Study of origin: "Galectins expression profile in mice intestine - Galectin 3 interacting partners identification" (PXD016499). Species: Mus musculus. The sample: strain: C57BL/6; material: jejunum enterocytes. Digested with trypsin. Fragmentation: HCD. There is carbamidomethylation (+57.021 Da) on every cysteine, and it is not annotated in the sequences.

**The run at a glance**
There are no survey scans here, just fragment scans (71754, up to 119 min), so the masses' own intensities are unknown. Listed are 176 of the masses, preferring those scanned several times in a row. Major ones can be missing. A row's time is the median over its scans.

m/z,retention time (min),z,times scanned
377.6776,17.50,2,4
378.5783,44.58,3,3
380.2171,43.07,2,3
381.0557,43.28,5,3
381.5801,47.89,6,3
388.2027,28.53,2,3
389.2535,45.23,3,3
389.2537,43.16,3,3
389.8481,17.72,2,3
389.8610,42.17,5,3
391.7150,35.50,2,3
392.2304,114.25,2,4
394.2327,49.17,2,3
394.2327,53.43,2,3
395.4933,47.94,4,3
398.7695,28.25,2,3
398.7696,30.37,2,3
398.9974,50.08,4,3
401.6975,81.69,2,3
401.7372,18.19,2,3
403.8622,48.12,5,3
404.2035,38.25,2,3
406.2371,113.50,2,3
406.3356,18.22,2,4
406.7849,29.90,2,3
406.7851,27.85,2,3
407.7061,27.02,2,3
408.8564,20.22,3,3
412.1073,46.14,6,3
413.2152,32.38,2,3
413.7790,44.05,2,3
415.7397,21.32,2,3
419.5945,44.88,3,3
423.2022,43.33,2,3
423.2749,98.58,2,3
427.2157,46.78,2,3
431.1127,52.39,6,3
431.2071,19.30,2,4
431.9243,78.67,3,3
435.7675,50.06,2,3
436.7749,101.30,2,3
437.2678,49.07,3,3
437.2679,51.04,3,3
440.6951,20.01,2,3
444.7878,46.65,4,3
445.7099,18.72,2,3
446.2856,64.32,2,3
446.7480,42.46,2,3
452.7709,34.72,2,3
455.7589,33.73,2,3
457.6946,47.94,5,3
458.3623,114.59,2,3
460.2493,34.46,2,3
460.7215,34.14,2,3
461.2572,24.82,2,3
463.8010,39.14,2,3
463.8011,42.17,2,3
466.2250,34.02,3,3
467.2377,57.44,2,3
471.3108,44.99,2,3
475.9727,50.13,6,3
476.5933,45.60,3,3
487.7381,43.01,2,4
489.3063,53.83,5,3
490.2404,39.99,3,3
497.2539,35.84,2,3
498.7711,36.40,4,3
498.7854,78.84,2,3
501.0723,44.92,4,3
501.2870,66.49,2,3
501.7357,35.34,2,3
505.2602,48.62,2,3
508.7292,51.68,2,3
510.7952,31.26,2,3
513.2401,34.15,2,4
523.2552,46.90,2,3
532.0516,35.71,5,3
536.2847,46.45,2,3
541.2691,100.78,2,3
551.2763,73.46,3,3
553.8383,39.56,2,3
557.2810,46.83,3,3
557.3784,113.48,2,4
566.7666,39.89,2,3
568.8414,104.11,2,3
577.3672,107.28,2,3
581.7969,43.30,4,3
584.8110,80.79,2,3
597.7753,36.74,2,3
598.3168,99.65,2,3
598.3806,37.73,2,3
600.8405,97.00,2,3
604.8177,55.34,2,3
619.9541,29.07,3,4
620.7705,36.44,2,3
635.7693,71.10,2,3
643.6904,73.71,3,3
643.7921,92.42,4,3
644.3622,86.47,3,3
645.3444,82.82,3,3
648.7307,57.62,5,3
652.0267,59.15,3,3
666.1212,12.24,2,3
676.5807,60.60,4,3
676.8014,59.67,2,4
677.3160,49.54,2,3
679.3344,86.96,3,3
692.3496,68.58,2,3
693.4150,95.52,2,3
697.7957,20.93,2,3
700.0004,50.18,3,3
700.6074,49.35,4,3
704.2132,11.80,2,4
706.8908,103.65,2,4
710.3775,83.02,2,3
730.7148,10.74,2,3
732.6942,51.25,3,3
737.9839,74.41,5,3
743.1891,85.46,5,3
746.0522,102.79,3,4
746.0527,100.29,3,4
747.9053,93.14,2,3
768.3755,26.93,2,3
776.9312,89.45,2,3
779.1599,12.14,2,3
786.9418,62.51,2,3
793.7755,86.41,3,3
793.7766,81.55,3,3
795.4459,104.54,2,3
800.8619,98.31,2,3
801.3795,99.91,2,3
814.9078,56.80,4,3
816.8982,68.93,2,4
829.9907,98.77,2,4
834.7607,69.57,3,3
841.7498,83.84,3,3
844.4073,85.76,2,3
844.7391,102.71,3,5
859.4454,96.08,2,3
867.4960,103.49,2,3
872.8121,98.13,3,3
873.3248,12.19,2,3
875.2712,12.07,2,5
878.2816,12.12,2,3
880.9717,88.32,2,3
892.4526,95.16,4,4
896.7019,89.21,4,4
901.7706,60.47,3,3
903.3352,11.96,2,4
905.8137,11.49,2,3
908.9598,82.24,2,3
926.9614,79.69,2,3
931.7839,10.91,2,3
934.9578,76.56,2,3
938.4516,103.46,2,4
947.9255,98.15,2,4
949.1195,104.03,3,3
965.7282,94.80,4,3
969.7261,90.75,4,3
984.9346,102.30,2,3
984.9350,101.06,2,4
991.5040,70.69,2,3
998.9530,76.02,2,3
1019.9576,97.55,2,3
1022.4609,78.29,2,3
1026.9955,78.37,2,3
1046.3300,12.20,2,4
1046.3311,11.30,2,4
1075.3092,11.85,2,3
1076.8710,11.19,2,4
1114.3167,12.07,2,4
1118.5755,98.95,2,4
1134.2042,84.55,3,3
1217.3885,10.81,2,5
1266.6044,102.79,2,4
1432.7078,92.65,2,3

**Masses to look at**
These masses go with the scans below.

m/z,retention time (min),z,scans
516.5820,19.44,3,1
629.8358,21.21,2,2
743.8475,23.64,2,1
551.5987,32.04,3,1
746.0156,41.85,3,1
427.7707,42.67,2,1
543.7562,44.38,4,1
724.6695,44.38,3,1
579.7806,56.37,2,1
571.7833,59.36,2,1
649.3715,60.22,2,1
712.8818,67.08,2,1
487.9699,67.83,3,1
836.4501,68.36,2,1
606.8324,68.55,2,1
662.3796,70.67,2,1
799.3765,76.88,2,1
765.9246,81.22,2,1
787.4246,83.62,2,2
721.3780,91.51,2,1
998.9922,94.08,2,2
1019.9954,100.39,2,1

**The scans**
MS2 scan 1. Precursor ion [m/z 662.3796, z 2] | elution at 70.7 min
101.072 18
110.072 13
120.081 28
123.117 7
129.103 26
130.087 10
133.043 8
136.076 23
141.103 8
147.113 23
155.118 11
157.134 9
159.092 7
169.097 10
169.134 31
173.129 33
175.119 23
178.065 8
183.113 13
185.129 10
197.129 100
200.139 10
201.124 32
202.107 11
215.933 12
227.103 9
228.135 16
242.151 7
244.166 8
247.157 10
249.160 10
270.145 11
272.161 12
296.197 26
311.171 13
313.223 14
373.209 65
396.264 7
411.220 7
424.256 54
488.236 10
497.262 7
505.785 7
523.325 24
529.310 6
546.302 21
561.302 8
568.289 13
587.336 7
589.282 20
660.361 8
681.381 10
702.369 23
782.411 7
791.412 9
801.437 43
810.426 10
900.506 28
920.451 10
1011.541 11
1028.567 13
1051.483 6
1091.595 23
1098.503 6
Assignments:
ion	m/z
y1+	147.113
y3+	373.209
y4+	488.236
y5+	589.282
y6+	702.369
y7+	801.437
y8+	900.506
y9+	1028.567
b2+	197.129
b3+	296.197
b4+	424.256
b5+	523.325
y1-H2O+	129.103
y1-NH3+	130.087
y9-NH3+	1011.541
y9-H2O++	505.785
a2+	169.134
a4+	396.264
internal-VQ-CO	200.139
internal-PE	227.103
internal-VQ	228.135
Q immonium	101.072
Best hit: [+26.0157]-LGVQVVITDPEK (confidence 90%)

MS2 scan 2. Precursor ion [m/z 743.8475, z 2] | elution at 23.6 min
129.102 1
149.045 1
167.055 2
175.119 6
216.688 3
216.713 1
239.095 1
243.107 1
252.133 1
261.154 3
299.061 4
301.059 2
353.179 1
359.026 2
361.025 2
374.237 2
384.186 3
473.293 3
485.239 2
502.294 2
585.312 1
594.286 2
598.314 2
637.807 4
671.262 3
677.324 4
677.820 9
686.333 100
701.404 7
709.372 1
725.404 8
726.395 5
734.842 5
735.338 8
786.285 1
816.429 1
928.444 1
Assignments:
ion	m/z
y1+	175.119
y4+	473.293
y6+	701.404
y7+	816.429
y10++	594.286
y11++	637.807
y12++	686.333
b6+	671.262
b7+	786.285
y5-NH3+	585.312
y8-NH3+	928.444
y12-H2O++	677.324
y12-NH3++	677.820
prec-H2O++	734.842
prec-NH3++	735.338
internal-NQ	243.107
Best hit: DPSNQEDVEAARR (confidence 99%)

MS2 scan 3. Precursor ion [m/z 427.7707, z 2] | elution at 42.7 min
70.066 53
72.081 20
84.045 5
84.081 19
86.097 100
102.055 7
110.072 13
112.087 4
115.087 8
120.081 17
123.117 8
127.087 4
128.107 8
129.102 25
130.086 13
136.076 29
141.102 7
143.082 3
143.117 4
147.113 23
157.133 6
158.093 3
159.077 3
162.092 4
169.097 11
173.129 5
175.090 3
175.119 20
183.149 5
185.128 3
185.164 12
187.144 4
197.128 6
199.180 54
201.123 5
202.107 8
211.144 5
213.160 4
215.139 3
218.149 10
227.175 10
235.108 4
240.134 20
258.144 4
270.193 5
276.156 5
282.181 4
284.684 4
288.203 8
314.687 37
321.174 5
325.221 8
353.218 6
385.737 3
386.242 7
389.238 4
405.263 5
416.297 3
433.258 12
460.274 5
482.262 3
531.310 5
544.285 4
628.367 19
Assignments:
ion	m/z
y1+	147.113
y2+	276.156
y3+	389.238
y4+	460.274
y5+	531.310
y6+	628.367
y6++	314.687
b2+	227.175
y1-H2O+	129.102
y1-NH3+	130.086
y2-H2O+	258.144
a2+	199.180
internal-AA-CO	115.087
internal-PA-CO	141.102
internal-AA	143.082
internal-AI-CO	157.133
internal-PA	169.097
internal-IP-CO	183.149
internal-AI	185.128
internal-IP	211.144
internal-PAA	240.134
internal-IPA	282.181
internal-IPAA	353.218
internal-PAAIE	482.262
P immonium	70.066
E-H2O immonium	84.045
K-NH3 immonium	84.081
L/I immonium	86.097
E immonium	102.055
Best hit: LIPAAIEK (confidence 99%)

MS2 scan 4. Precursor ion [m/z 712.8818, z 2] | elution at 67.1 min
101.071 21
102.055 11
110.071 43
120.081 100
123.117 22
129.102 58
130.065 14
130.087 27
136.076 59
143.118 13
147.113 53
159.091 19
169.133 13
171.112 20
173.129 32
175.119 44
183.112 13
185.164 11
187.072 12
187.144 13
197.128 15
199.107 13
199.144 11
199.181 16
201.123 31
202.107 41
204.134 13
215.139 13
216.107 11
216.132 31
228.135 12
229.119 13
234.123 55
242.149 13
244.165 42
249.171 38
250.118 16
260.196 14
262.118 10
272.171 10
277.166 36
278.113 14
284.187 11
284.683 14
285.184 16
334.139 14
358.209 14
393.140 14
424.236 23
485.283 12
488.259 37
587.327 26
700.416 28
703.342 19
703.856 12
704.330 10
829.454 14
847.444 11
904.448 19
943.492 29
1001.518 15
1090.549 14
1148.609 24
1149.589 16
Assignments: no assignments
Best hit: no reliable match

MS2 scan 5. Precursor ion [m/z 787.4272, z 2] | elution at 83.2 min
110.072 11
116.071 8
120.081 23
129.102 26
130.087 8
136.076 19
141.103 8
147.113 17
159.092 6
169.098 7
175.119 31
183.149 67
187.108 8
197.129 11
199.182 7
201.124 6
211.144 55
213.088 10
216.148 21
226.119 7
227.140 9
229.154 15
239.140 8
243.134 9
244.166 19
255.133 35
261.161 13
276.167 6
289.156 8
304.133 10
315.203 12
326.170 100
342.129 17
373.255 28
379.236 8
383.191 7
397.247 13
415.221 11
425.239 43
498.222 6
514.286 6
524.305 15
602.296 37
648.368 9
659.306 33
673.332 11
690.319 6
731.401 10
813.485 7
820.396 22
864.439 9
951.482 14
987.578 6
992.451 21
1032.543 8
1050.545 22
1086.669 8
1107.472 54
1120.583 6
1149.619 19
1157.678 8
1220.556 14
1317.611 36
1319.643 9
Assignments:
ion	m/z
y1+	147.113
y2+	244.166
y3+	315.203
y6+	648.368
y8+	864.439
y9+	951.482
y10+	1050.545
y11+	1149.619
b2+	255.133
b3+	326.170
b4+	425.239
b5+	524.305
y1-H2O+	129.102
y1-NH3+	130.087
y10-H2O+	1032.543
a2+	227.140
a4+	397.247
Y immonium	136.076
Best hit: [+26.0157]-LDAVVVSTDYGLAPK (confidence 85%)

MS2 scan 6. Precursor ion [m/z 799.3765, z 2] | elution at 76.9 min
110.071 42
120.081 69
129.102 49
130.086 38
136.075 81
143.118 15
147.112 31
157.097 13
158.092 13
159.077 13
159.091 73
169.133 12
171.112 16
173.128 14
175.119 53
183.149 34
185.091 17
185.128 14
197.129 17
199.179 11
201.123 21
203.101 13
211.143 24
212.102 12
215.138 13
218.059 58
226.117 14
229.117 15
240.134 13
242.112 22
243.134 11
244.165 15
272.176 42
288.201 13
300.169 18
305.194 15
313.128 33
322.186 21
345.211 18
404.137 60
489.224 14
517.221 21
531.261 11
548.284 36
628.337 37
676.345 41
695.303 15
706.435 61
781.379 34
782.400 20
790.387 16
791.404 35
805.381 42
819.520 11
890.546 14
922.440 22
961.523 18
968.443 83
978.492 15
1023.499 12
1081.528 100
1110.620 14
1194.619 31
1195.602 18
Assignments:
ion	m/z
y1+	175.119
y2+	322.186
y4+	548.284
y5+	676.345
y6+	805.381
y7+	968.443
y8+	1081.528
y9+	1194.619
b2+	218.059
b3+	404.137
b4+	517.221
y1-NH3+	158.092
y4-NH3+	531.261
a4+	489.224
internal-QP	226.117
internal-WI-CO	272.176
internal-WI	300.169
F immonium	120.081
Y immonium	136.075
W immonium	159.091
Best hit: GCWILYEQPEFR (confidence 99%)

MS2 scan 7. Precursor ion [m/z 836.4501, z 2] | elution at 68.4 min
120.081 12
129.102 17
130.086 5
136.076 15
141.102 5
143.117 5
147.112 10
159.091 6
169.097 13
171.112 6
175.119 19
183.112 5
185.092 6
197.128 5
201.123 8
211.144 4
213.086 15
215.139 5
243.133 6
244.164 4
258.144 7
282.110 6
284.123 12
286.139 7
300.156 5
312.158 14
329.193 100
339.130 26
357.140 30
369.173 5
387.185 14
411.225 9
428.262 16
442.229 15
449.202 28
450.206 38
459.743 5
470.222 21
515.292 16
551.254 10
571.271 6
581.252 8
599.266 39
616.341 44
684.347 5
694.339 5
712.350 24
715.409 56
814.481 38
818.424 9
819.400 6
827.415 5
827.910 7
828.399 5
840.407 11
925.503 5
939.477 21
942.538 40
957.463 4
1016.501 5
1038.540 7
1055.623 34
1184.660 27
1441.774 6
Assignments:
ion	m/z
y1+	175.119
y3+	329.193
y4+	428.262
y5+	515.292
y6+	616.341
y7+	715.409
y8+	814.481
y9+	942.538
y10+	1055.623
y11+	1184.660
y9-NH3+	925.503
b2-H2O+	213.086
b4-H2O+	357.140
b5-H2O+	470.222
b6-H2O+	599.266
b7-H2O+	712.350
b8-H2O+	840.407
b9-H2O+	939.477
b10-H2O+	1038.540
internal-GL-CO	143.117
internal-GL	171.112
internal-VT-H2O	183.112
internal-VP	197.128
internal-VT	201.123
internal-LE-CO	215.139
internal-LE	243.133
internal-SGL	258.144
internal-GLE	300.156
internal-SGLE	387.185
Best hit: [+42.0106]-TSSGLELQVVTSVPGR (confidence 60%)

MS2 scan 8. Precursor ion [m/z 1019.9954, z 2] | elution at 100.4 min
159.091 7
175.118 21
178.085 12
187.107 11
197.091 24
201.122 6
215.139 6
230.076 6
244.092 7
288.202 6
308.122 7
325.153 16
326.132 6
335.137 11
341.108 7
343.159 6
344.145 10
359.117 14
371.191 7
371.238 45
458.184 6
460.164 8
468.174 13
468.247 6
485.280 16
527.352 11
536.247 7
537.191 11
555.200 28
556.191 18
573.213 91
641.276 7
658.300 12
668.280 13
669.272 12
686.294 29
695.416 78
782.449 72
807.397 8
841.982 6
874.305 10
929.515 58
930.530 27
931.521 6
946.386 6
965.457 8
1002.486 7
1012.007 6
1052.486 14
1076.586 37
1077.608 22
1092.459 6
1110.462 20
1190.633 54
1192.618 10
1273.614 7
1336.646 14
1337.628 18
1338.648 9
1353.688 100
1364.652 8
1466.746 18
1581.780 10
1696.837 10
Assignments:
ion	m/z
y1+	175.118
y3+	371.238
y4+	485.280
y6+	695.416
y7+	782.449
y8+	929.515
y9+	1076.586
y10+	1190.633
y11+	1353.688
b3+	344.145
b4+	458.184
b5+	573.213
b6+	686.294
b9+	1110.462
b2-H2O+	197.091
b3-H2O+	326.132
b5-H2O+	555.200
b5-NH3+	556.191
b6-H2O+	668.280
b6-NH3+	669.272
b9-H2O+	1092.459
a2+	187.107
a6+	658.300
internal-ND	230.076
internal-EN	244.092
internal-END-H2O	341.108
internal-NDI	343.159
internal-END	359.117
internal-TEND	460.164
Best hit: [+42.0106]-ATENDIYNFFSPLNPVR (confidence 30%)

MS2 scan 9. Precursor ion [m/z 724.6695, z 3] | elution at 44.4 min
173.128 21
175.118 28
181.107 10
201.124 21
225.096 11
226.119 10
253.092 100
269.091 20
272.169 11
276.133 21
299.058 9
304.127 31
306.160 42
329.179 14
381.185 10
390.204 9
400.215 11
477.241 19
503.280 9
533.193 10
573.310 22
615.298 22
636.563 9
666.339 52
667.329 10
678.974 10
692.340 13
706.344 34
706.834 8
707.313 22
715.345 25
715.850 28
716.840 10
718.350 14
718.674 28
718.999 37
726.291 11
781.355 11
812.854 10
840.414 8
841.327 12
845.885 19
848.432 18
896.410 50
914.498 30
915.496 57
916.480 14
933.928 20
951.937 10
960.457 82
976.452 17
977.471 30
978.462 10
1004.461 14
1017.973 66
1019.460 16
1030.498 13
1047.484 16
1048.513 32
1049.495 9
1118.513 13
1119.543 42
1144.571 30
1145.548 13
Assignments:
ion	m/z
y1+	175.118
y2+	306.160
y9++	573.310
y11++	666.339
y13++	781.355
y14++	845.885
y15++	896.410
y16++	960.457
y17++	1017.973
b2+	253.092
b3+	381.185
b6+	726.291
b7+	841.327
b14++	812.854
b16++	933.928
y12-NH3++	715.345
y16-NH3++	951.937
a2+	225.096
prec-H2O+++	718.674
prec-NH3+++	718.999
y12-NH3++ M+1	715.850
Best hit: HDKTEDDADREAQLLEMR (confidence 99%)

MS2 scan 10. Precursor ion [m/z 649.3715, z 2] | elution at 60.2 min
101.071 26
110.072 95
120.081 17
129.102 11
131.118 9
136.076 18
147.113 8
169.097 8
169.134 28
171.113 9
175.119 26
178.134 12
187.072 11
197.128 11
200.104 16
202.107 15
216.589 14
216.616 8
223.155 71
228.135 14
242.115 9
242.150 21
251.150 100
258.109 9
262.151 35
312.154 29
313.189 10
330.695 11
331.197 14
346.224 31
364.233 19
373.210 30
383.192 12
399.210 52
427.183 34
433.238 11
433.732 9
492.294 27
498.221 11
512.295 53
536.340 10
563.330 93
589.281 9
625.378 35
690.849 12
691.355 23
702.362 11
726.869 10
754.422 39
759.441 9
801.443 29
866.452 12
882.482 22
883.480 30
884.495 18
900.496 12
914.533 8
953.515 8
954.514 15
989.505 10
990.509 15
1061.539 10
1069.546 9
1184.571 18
Compared with scan 1, this peptide measures about 26.02 Da lighter. Recurring here: scan 1's y1+, y3+, y5+, y6+, y7+ and y8+. Shifted by that mass: scan 1's b2+ to 171.113.
Assignments:
ion	m/z
y1+	147.113
y3+	373.210
y5+	589.281
y6+	702.362
y7+	801.443
y8+	900.496
b2+	171.113
y1-H2O+	129.102
y8-H2O+	882.482
y8-NH3+	883.480
Q immonium	101.071
Best hit: LGVQVVITDPEK (confidence 90%)
Probable co-eluting peptide: HLLQAPVDDAQEILHSR [z=3] - y1+ 175.119, b2+ 251.150, y2+ 262.151, b3+ 364.233, y3+ 399.210, b4+ 492.294, y4+ 512.295, b5+ 563.330, y5+ 625.378, y6+ 754.422, y8+ 953.515, b9+ 989.505

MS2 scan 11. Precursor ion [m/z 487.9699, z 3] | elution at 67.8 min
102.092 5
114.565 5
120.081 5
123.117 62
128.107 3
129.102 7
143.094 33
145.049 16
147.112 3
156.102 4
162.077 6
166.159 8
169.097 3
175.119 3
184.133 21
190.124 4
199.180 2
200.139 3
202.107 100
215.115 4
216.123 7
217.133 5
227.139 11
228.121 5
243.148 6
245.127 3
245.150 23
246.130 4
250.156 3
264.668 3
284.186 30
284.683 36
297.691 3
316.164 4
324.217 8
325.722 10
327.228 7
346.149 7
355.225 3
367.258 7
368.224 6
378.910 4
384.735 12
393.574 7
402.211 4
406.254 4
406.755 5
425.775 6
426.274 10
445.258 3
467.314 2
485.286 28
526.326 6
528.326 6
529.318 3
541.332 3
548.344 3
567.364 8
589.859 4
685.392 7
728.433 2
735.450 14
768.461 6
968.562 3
Assignments:
ion	m/z
y1+	175.119
y7+	735.450
y7++	368.224
y10++	541.332
y11++	589.859
y11+++	393.574
b5+	528.326
b7-H2O++	355.225
F immonium	120.081
Best hit: LGIPFAKPPVGPLR (confidence 45%)

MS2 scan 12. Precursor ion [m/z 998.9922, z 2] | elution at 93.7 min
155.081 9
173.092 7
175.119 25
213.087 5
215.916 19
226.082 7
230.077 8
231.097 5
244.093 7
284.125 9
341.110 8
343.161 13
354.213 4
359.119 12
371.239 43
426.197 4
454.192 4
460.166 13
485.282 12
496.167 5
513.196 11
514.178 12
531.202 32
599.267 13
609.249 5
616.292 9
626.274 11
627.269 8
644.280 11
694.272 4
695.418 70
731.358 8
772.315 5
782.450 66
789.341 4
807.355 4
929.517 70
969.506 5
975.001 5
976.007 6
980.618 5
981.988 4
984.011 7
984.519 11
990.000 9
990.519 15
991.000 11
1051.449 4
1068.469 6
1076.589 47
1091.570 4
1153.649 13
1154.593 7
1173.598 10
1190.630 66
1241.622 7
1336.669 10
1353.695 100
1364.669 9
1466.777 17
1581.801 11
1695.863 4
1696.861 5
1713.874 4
Assignments:
ion	m/z
y1+	175.119
y3+	371.239
y4+	485.282
y6+	695.418
y7+	782.450
y8+	929.517
y9+	1076.589
y10+	1190.630
y11+	1353.695
y12+	1466.777
y13+	1581.801
b2+	173.092
b5+	531.202
b7+	807.355
b9+	1068.469
y3-NH3+	354.213
y10-NH3+	1173.598
y11-NH3+	1336.669
b2-H2O+	155.081
b3-H2O+	284.125
b5-H2O+	513.196
b5-NH3+	514.178
b6-H2O+	626.274
b7-H2O+	789.341
internal-TE-H2O	213.087
internal-EN-H2O	226.082
internal-ND	230.077
internal-TE	231.097
internal-EN	244.093
internal-END-H2O	341.110
internal-NDI	343.161
internal-END	359.119
internal-TEND	460.166
Best hit: ATENDIYNFFSPLNPVR (confidence 99%)

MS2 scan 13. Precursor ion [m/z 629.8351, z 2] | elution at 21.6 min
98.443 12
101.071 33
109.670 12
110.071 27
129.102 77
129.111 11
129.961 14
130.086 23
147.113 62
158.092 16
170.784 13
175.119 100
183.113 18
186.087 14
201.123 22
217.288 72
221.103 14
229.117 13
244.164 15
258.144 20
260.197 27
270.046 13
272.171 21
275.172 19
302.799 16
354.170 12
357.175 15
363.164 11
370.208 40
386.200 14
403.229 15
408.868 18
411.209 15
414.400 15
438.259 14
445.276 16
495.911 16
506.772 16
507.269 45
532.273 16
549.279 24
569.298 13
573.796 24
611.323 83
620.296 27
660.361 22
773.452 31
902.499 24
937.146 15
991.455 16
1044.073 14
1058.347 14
Assignments:
ion	m/z
y1+	147.113
y2+	275.172
y3+	403.229
y4+	532.273
y5+	660.361
y6+	773.452
y7+	902.499
b2+	229.117
b3+	357.175
y1-H2O+	129.102
y1-NH3+	130.086
y2-NH3+	258.144
y3-NH3+	386.200
y8-H2O++	506.772
y8-NH3++	507.269
a2+	201.123
Q immonium	101.071
Best hit: LDQELKEQQK (confidence 99%)

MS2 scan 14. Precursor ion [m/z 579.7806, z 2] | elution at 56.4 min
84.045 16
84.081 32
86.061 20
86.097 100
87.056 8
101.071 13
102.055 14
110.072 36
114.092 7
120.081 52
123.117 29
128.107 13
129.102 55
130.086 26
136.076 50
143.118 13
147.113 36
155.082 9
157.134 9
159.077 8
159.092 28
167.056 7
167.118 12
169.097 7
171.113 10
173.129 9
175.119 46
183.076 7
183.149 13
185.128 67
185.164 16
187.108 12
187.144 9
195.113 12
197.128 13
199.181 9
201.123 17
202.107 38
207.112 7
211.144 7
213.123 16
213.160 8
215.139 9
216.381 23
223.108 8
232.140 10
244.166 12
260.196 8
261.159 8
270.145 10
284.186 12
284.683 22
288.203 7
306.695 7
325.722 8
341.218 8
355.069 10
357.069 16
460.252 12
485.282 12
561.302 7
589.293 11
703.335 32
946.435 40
Assignments:
ion	m/z
y1+	175.119
y2+	232.140
y4+	460.252
y5+	589.293
y6+	703.335
y8+	946.435
b2+	213.123
b3+	270.145
b2-H2O+	195.113
a1+	86.061
a2+	185.128
E-H2O immonium	84.045
N immonium	87.056
E immonium	102.055
W immonium	159.092
Best hit: [+42.0106]-AVGWNEVEGR (confidence 70%)

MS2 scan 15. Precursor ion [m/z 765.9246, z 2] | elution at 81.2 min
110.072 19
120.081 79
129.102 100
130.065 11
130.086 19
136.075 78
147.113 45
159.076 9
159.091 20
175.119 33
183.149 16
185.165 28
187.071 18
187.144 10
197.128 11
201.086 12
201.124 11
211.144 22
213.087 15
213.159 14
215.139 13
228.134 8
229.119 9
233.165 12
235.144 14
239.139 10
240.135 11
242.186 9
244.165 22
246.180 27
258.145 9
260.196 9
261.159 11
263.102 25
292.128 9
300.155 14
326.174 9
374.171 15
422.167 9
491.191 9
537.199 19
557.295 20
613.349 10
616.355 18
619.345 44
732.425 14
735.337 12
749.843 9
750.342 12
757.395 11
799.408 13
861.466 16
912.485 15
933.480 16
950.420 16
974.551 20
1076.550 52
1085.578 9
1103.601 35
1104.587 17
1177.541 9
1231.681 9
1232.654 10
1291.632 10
Assignments:
ion	m/z
y1+	147.113
y2+	246.180
y5+	619.345
y6+	732.425
y7+	861.466
y8+	974.551
y9+	1103.601
y10+	1231.681
y10++	616.355
b2+	187.071
b3+	300.155
b5+	557.295
b7+	799.408
y1-H2O+	129.102
y1-NH3+	130.086
y9-H2O+	1085.578
a2+	159.076
internal-PFE	374.171
F immonium	120.081
Best hit: DALKELELPFEVK (confidence 99%)

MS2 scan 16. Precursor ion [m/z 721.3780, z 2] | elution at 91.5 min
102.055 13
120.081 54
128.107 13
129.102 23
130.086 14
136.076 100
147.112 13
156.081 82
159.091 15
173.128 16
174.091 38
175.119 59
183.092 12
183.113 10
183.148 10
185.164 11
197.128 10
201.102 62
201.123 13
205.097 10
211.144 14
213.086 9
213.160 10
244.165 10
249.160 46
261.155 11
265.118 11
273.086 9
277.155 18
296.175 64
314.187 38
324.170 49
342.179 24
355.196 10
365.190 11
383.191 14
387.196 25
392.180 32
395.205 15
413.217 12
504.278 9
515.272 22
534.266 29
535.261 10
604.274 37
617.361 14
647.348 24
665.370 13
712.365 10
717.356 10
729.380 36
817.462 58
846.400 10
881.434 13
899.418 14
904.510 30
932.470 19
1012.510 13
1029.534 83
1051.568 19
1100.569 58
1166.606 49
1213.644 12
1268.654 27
Assignments:
ion	m/z
y1+	175.119
y3+	387.196
y4+	534.266
y5+	647.348
y7+	817.462
y8+	932.470
y9+	1029.534
y9++	515.272
y10+	1100.569
y11+	1213.644
b2+	342.179
b3+	413.217
y9-NH3+	1012.510
b2-H2O+	324.170
b3-H2O+	395.205
a1+	201.102
a2+	314.187
prec-H2O++	712.365
internal-PD	213.086
internal-PDGL	383.191
F immonium	120.081
W immonium	159.091
Best hit: [+42.0106]-WLAPDGLIFPDR (confidence 85%)

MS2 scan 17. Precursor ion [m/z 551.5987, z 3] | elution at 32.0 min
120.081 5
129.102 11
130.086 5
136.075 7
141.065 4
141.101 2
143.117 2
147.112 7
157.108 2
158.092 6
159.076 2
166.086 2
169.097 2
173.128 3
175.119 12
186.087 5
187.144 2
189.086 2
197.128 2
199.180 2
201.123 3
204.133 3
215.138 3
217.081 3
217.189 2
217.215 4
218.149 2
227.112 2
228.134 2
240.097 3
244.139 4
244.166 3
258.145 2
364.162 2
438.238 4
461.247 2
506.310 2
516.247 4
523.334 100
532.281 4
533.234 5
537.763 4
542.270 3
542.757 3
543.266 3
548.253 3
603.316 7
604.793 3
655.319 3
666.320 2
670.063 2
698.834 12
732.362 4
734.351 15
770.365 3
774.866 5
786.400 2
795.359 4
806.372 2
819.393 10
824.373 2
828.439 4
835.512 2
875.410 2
Assignments:
ion	m/z
y1+	175.119
y8++	548.253
y9++	604.793
y10++	655.319
y11++	698.834
y12++	734.351
b2+	186.087
y1-H2O+	157.108
b3-NH3+	240.097
b8-H2O+	770.365
a2+	158.092
Y immonium	136.075
Best hit: NAASTLTERPCYNR (confidence 90%)

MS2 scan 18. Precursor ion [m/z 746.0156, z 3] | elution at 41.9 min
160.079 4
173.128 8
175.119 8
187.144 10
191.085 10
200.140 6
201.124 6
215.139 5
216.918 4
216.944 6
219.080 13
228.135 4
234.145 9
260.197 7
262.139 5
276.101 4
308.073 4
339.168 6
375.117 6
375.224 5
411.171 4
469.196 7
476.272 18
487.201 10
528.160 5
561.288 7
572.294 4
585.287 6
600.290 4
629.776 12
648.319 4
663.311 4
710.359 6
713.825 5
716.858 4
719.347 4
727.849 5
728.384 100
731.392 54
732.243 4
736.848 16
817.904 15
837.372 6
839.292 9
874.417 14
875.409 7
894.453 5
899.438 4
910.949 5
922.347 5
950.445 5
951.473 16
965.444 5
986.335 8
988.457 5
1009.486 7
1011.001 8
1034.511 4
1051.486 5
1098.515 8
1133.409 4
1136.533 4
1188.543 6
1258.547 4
Assignments:
ion	m/z
y2+	234.145
y8+	837.372
y9+	950.445
y10+	1051.486
y11+	1188.543
y12++	663.311
y15++	817.904
y16++	899.438
y18++	1009.486
b2+	219.080
b3+	276.101
a2+	191.085
Best hit: M[+15.9949]AGYYPLVHHTLGSQDTDSK (confidence 99%)
Probable co-eluting peptide: MTCM[+15.9949]GYPGTTLDK [z=2] - y2+ 262.139, y3+ 375.224, y4+ 476.272, y7+ 731.392, y8+ 894.453, y9+ 951.473, y10+ 1098.515, y11+ 1258.547

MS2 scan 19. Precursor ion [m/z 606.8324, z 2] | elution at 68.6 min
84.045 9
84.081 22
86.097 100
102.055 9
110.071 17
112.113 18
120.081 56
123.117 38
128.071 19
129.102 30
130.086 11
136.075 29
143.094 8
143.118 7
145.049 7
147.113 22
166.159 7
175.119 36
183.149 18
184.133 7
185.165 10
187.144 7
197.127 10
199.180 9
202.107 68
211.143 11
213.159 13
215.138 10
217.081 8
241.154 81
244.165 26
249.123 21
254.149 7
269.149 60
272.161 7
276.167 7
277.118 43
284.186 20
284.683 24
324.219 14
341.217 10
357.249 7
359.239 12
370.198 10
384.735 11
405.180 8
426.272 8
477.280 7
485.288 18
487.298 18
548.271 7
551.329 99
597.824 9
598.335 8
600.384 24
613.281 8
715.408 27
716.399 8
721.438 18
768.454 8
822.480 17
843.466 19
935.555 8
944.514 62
Assignments:
ion	m/z
y1+	175.119
y3+	359.239
y4+	487.298
y5+	600.384
y6+	715.408
y7+	843.466
y8+	944.514
b2+	269.149
b3+	370.198
b5+	613.281
a1+	112.113
a2+	241.154
prec-H2O++	597.824
internal-IQAL	426.272
E-H2O immonium	84.045
L/I immonium	86.097
E immonium	102.055
Best hit: [+26.0157]-IETQDIQALR (confidence 75%)

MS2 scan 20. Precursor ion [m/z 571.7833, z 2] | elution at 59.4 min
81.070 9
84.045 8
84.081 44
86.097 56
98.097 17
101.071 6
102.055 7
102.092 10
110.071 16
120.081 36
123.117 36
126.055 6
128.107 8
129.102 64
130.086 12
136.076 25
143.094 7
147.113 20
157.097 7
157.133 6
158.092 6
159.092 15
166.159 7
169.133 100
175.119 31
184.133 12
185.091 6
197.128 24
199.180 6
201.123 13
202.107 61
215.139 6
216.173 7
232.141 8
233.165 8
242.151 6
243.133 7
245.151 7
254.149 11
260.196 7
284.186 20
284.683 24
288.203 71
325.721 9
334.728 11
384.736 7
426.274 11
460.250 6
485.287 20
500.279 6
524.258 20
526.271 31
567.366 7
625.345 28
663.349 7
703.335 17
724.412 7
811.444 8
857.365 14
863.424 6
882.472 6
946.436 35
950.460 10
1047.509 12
Assignments:
ion	m/z
y1+	175.119
y2+	232.141
y4+	460.250
y6+	703.335
y8+	946.436
b2+	197.128
b3+	254.149
y1-NH3+	158.092
a2+	169.133
E-H2O immonium	84.045
E immonium	102.055
W immonium	159.092
Best hit: [+26.0157]-AVGWNEVEGR (confidence 75%)

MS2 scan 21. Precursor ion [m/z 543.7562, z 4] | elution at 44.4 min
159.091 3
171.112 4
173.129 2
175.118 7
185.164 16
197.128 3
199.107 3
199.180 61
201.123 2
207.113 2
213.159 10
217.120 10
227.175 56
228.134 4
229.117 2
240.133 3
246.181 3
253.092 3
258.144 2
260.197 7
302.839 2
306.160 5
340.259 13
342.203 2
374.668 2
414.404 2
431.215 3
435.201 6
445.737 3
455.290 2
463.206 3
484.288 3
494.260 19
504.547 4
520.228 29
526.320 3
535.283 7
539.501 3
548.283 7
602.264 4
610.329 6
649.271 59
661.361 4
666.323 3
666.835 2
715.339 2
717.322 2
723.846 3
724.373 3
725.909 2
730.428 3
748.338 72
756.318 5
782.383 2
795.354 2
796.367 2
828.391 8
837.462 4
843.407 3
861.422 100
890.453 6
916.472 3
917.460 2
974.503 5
Same neutral mass as scan 9, at another charge and at about the same time. Recurring here: scan 9's b2+, y1+ and y2+.
Assignments:
ion	m/z
y1+	175.118
y2+	306.160
y3+	435.201
y4+	548.283
y5+	661.361
y12++	723.846
b2+	253.092
b13++	756.318
b13+++	504.547
y12-NH3++	715.339
prec-NH3++++	539.501
Best hit: HDKTEDDADREAQLLEMR (confidence 90%)

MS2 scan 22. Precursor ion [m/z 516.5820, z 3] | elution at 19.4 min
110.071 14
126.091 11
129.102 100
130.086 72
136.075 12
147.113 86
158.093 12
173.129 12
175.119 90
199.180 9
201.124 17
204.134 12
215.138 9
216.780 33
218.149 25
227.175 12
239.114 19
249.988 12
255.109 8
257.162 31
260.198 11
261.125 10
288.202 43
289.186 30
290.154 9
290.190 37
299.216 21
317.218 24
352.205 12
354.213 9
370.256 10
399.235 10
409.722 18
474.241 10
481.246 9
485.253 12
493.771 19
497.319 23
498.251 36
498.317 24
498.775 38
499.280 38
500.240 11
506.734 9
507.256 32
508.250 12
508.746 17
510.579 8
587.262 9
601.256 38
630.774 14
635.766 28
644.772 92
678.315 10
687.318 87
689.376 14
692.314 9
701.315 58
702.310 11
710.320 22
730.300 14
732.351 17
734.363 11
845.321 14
Assignments:
ion	m/z
y1+	147.113
y2+	260.198
y6++	352.205
y7++	409.722
y8++	474.241
b5+	601.256
b6+	730.300
b7+	845.321
b11++	644.772
b12++	701.315
y1-H2O+	129.102
y1-NH3+	130.086
y4-NH3++	201.124
b11-H2O++	635.766
b12-H2O++	692.314
prec-H2O+++	510.579
Best hit: AEREDEDREASLK (confidence 90%)

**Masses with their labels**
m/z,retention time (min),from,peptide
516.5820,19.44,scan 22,AEREDEDREASLK
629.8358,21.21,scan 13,LDQELKEQQK
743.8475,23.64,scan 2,DPSNQEDVEAARR
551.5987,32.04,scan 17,NAASTLTERPCYNR
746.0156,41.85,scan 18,M[+15.9949]AGYYPLVHHTLGSQDTDSK
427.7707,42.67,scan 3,LIPAAIEK
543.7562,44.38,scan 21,HDKTEDDADREAQLLEMR
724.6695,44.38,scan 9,HDKTEDDADREAQLLEMR
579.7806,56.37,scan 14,[+42.0106]-AVGWNEVEGR (uncertain)
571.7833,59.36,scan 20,[+26.0157]-AVGWNEVEGR (uncertain)
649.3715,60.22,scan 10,LGVQVVITDPEK
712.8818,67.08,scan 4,no label
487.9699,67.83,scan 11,LGIPFAKPPVGPLR (only a guess)
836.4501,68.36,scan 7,[+42.0106]-TSSGLELQVVTSVPGR (uncertain)
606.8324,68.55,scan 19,[+26.0157]-IETQDIQALR (uncertain)
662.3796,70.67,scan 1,[+26.0157]-LGVQVVITDPEK
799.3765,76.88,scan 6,GCWILYEQPEFR
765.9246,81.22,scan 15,DALKELELPFEVK
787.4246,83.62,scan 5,[+26.0157]-LDAVVVSTDYGLAPK
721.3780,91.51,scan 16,[+42.0106]-WLAPDGLIFPDR
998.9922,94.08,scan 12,ATENDIYNFFSPLNPVR
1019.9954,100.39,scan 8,[+42.0106]-ATENDIYNFFSPLNPVR (only a guess)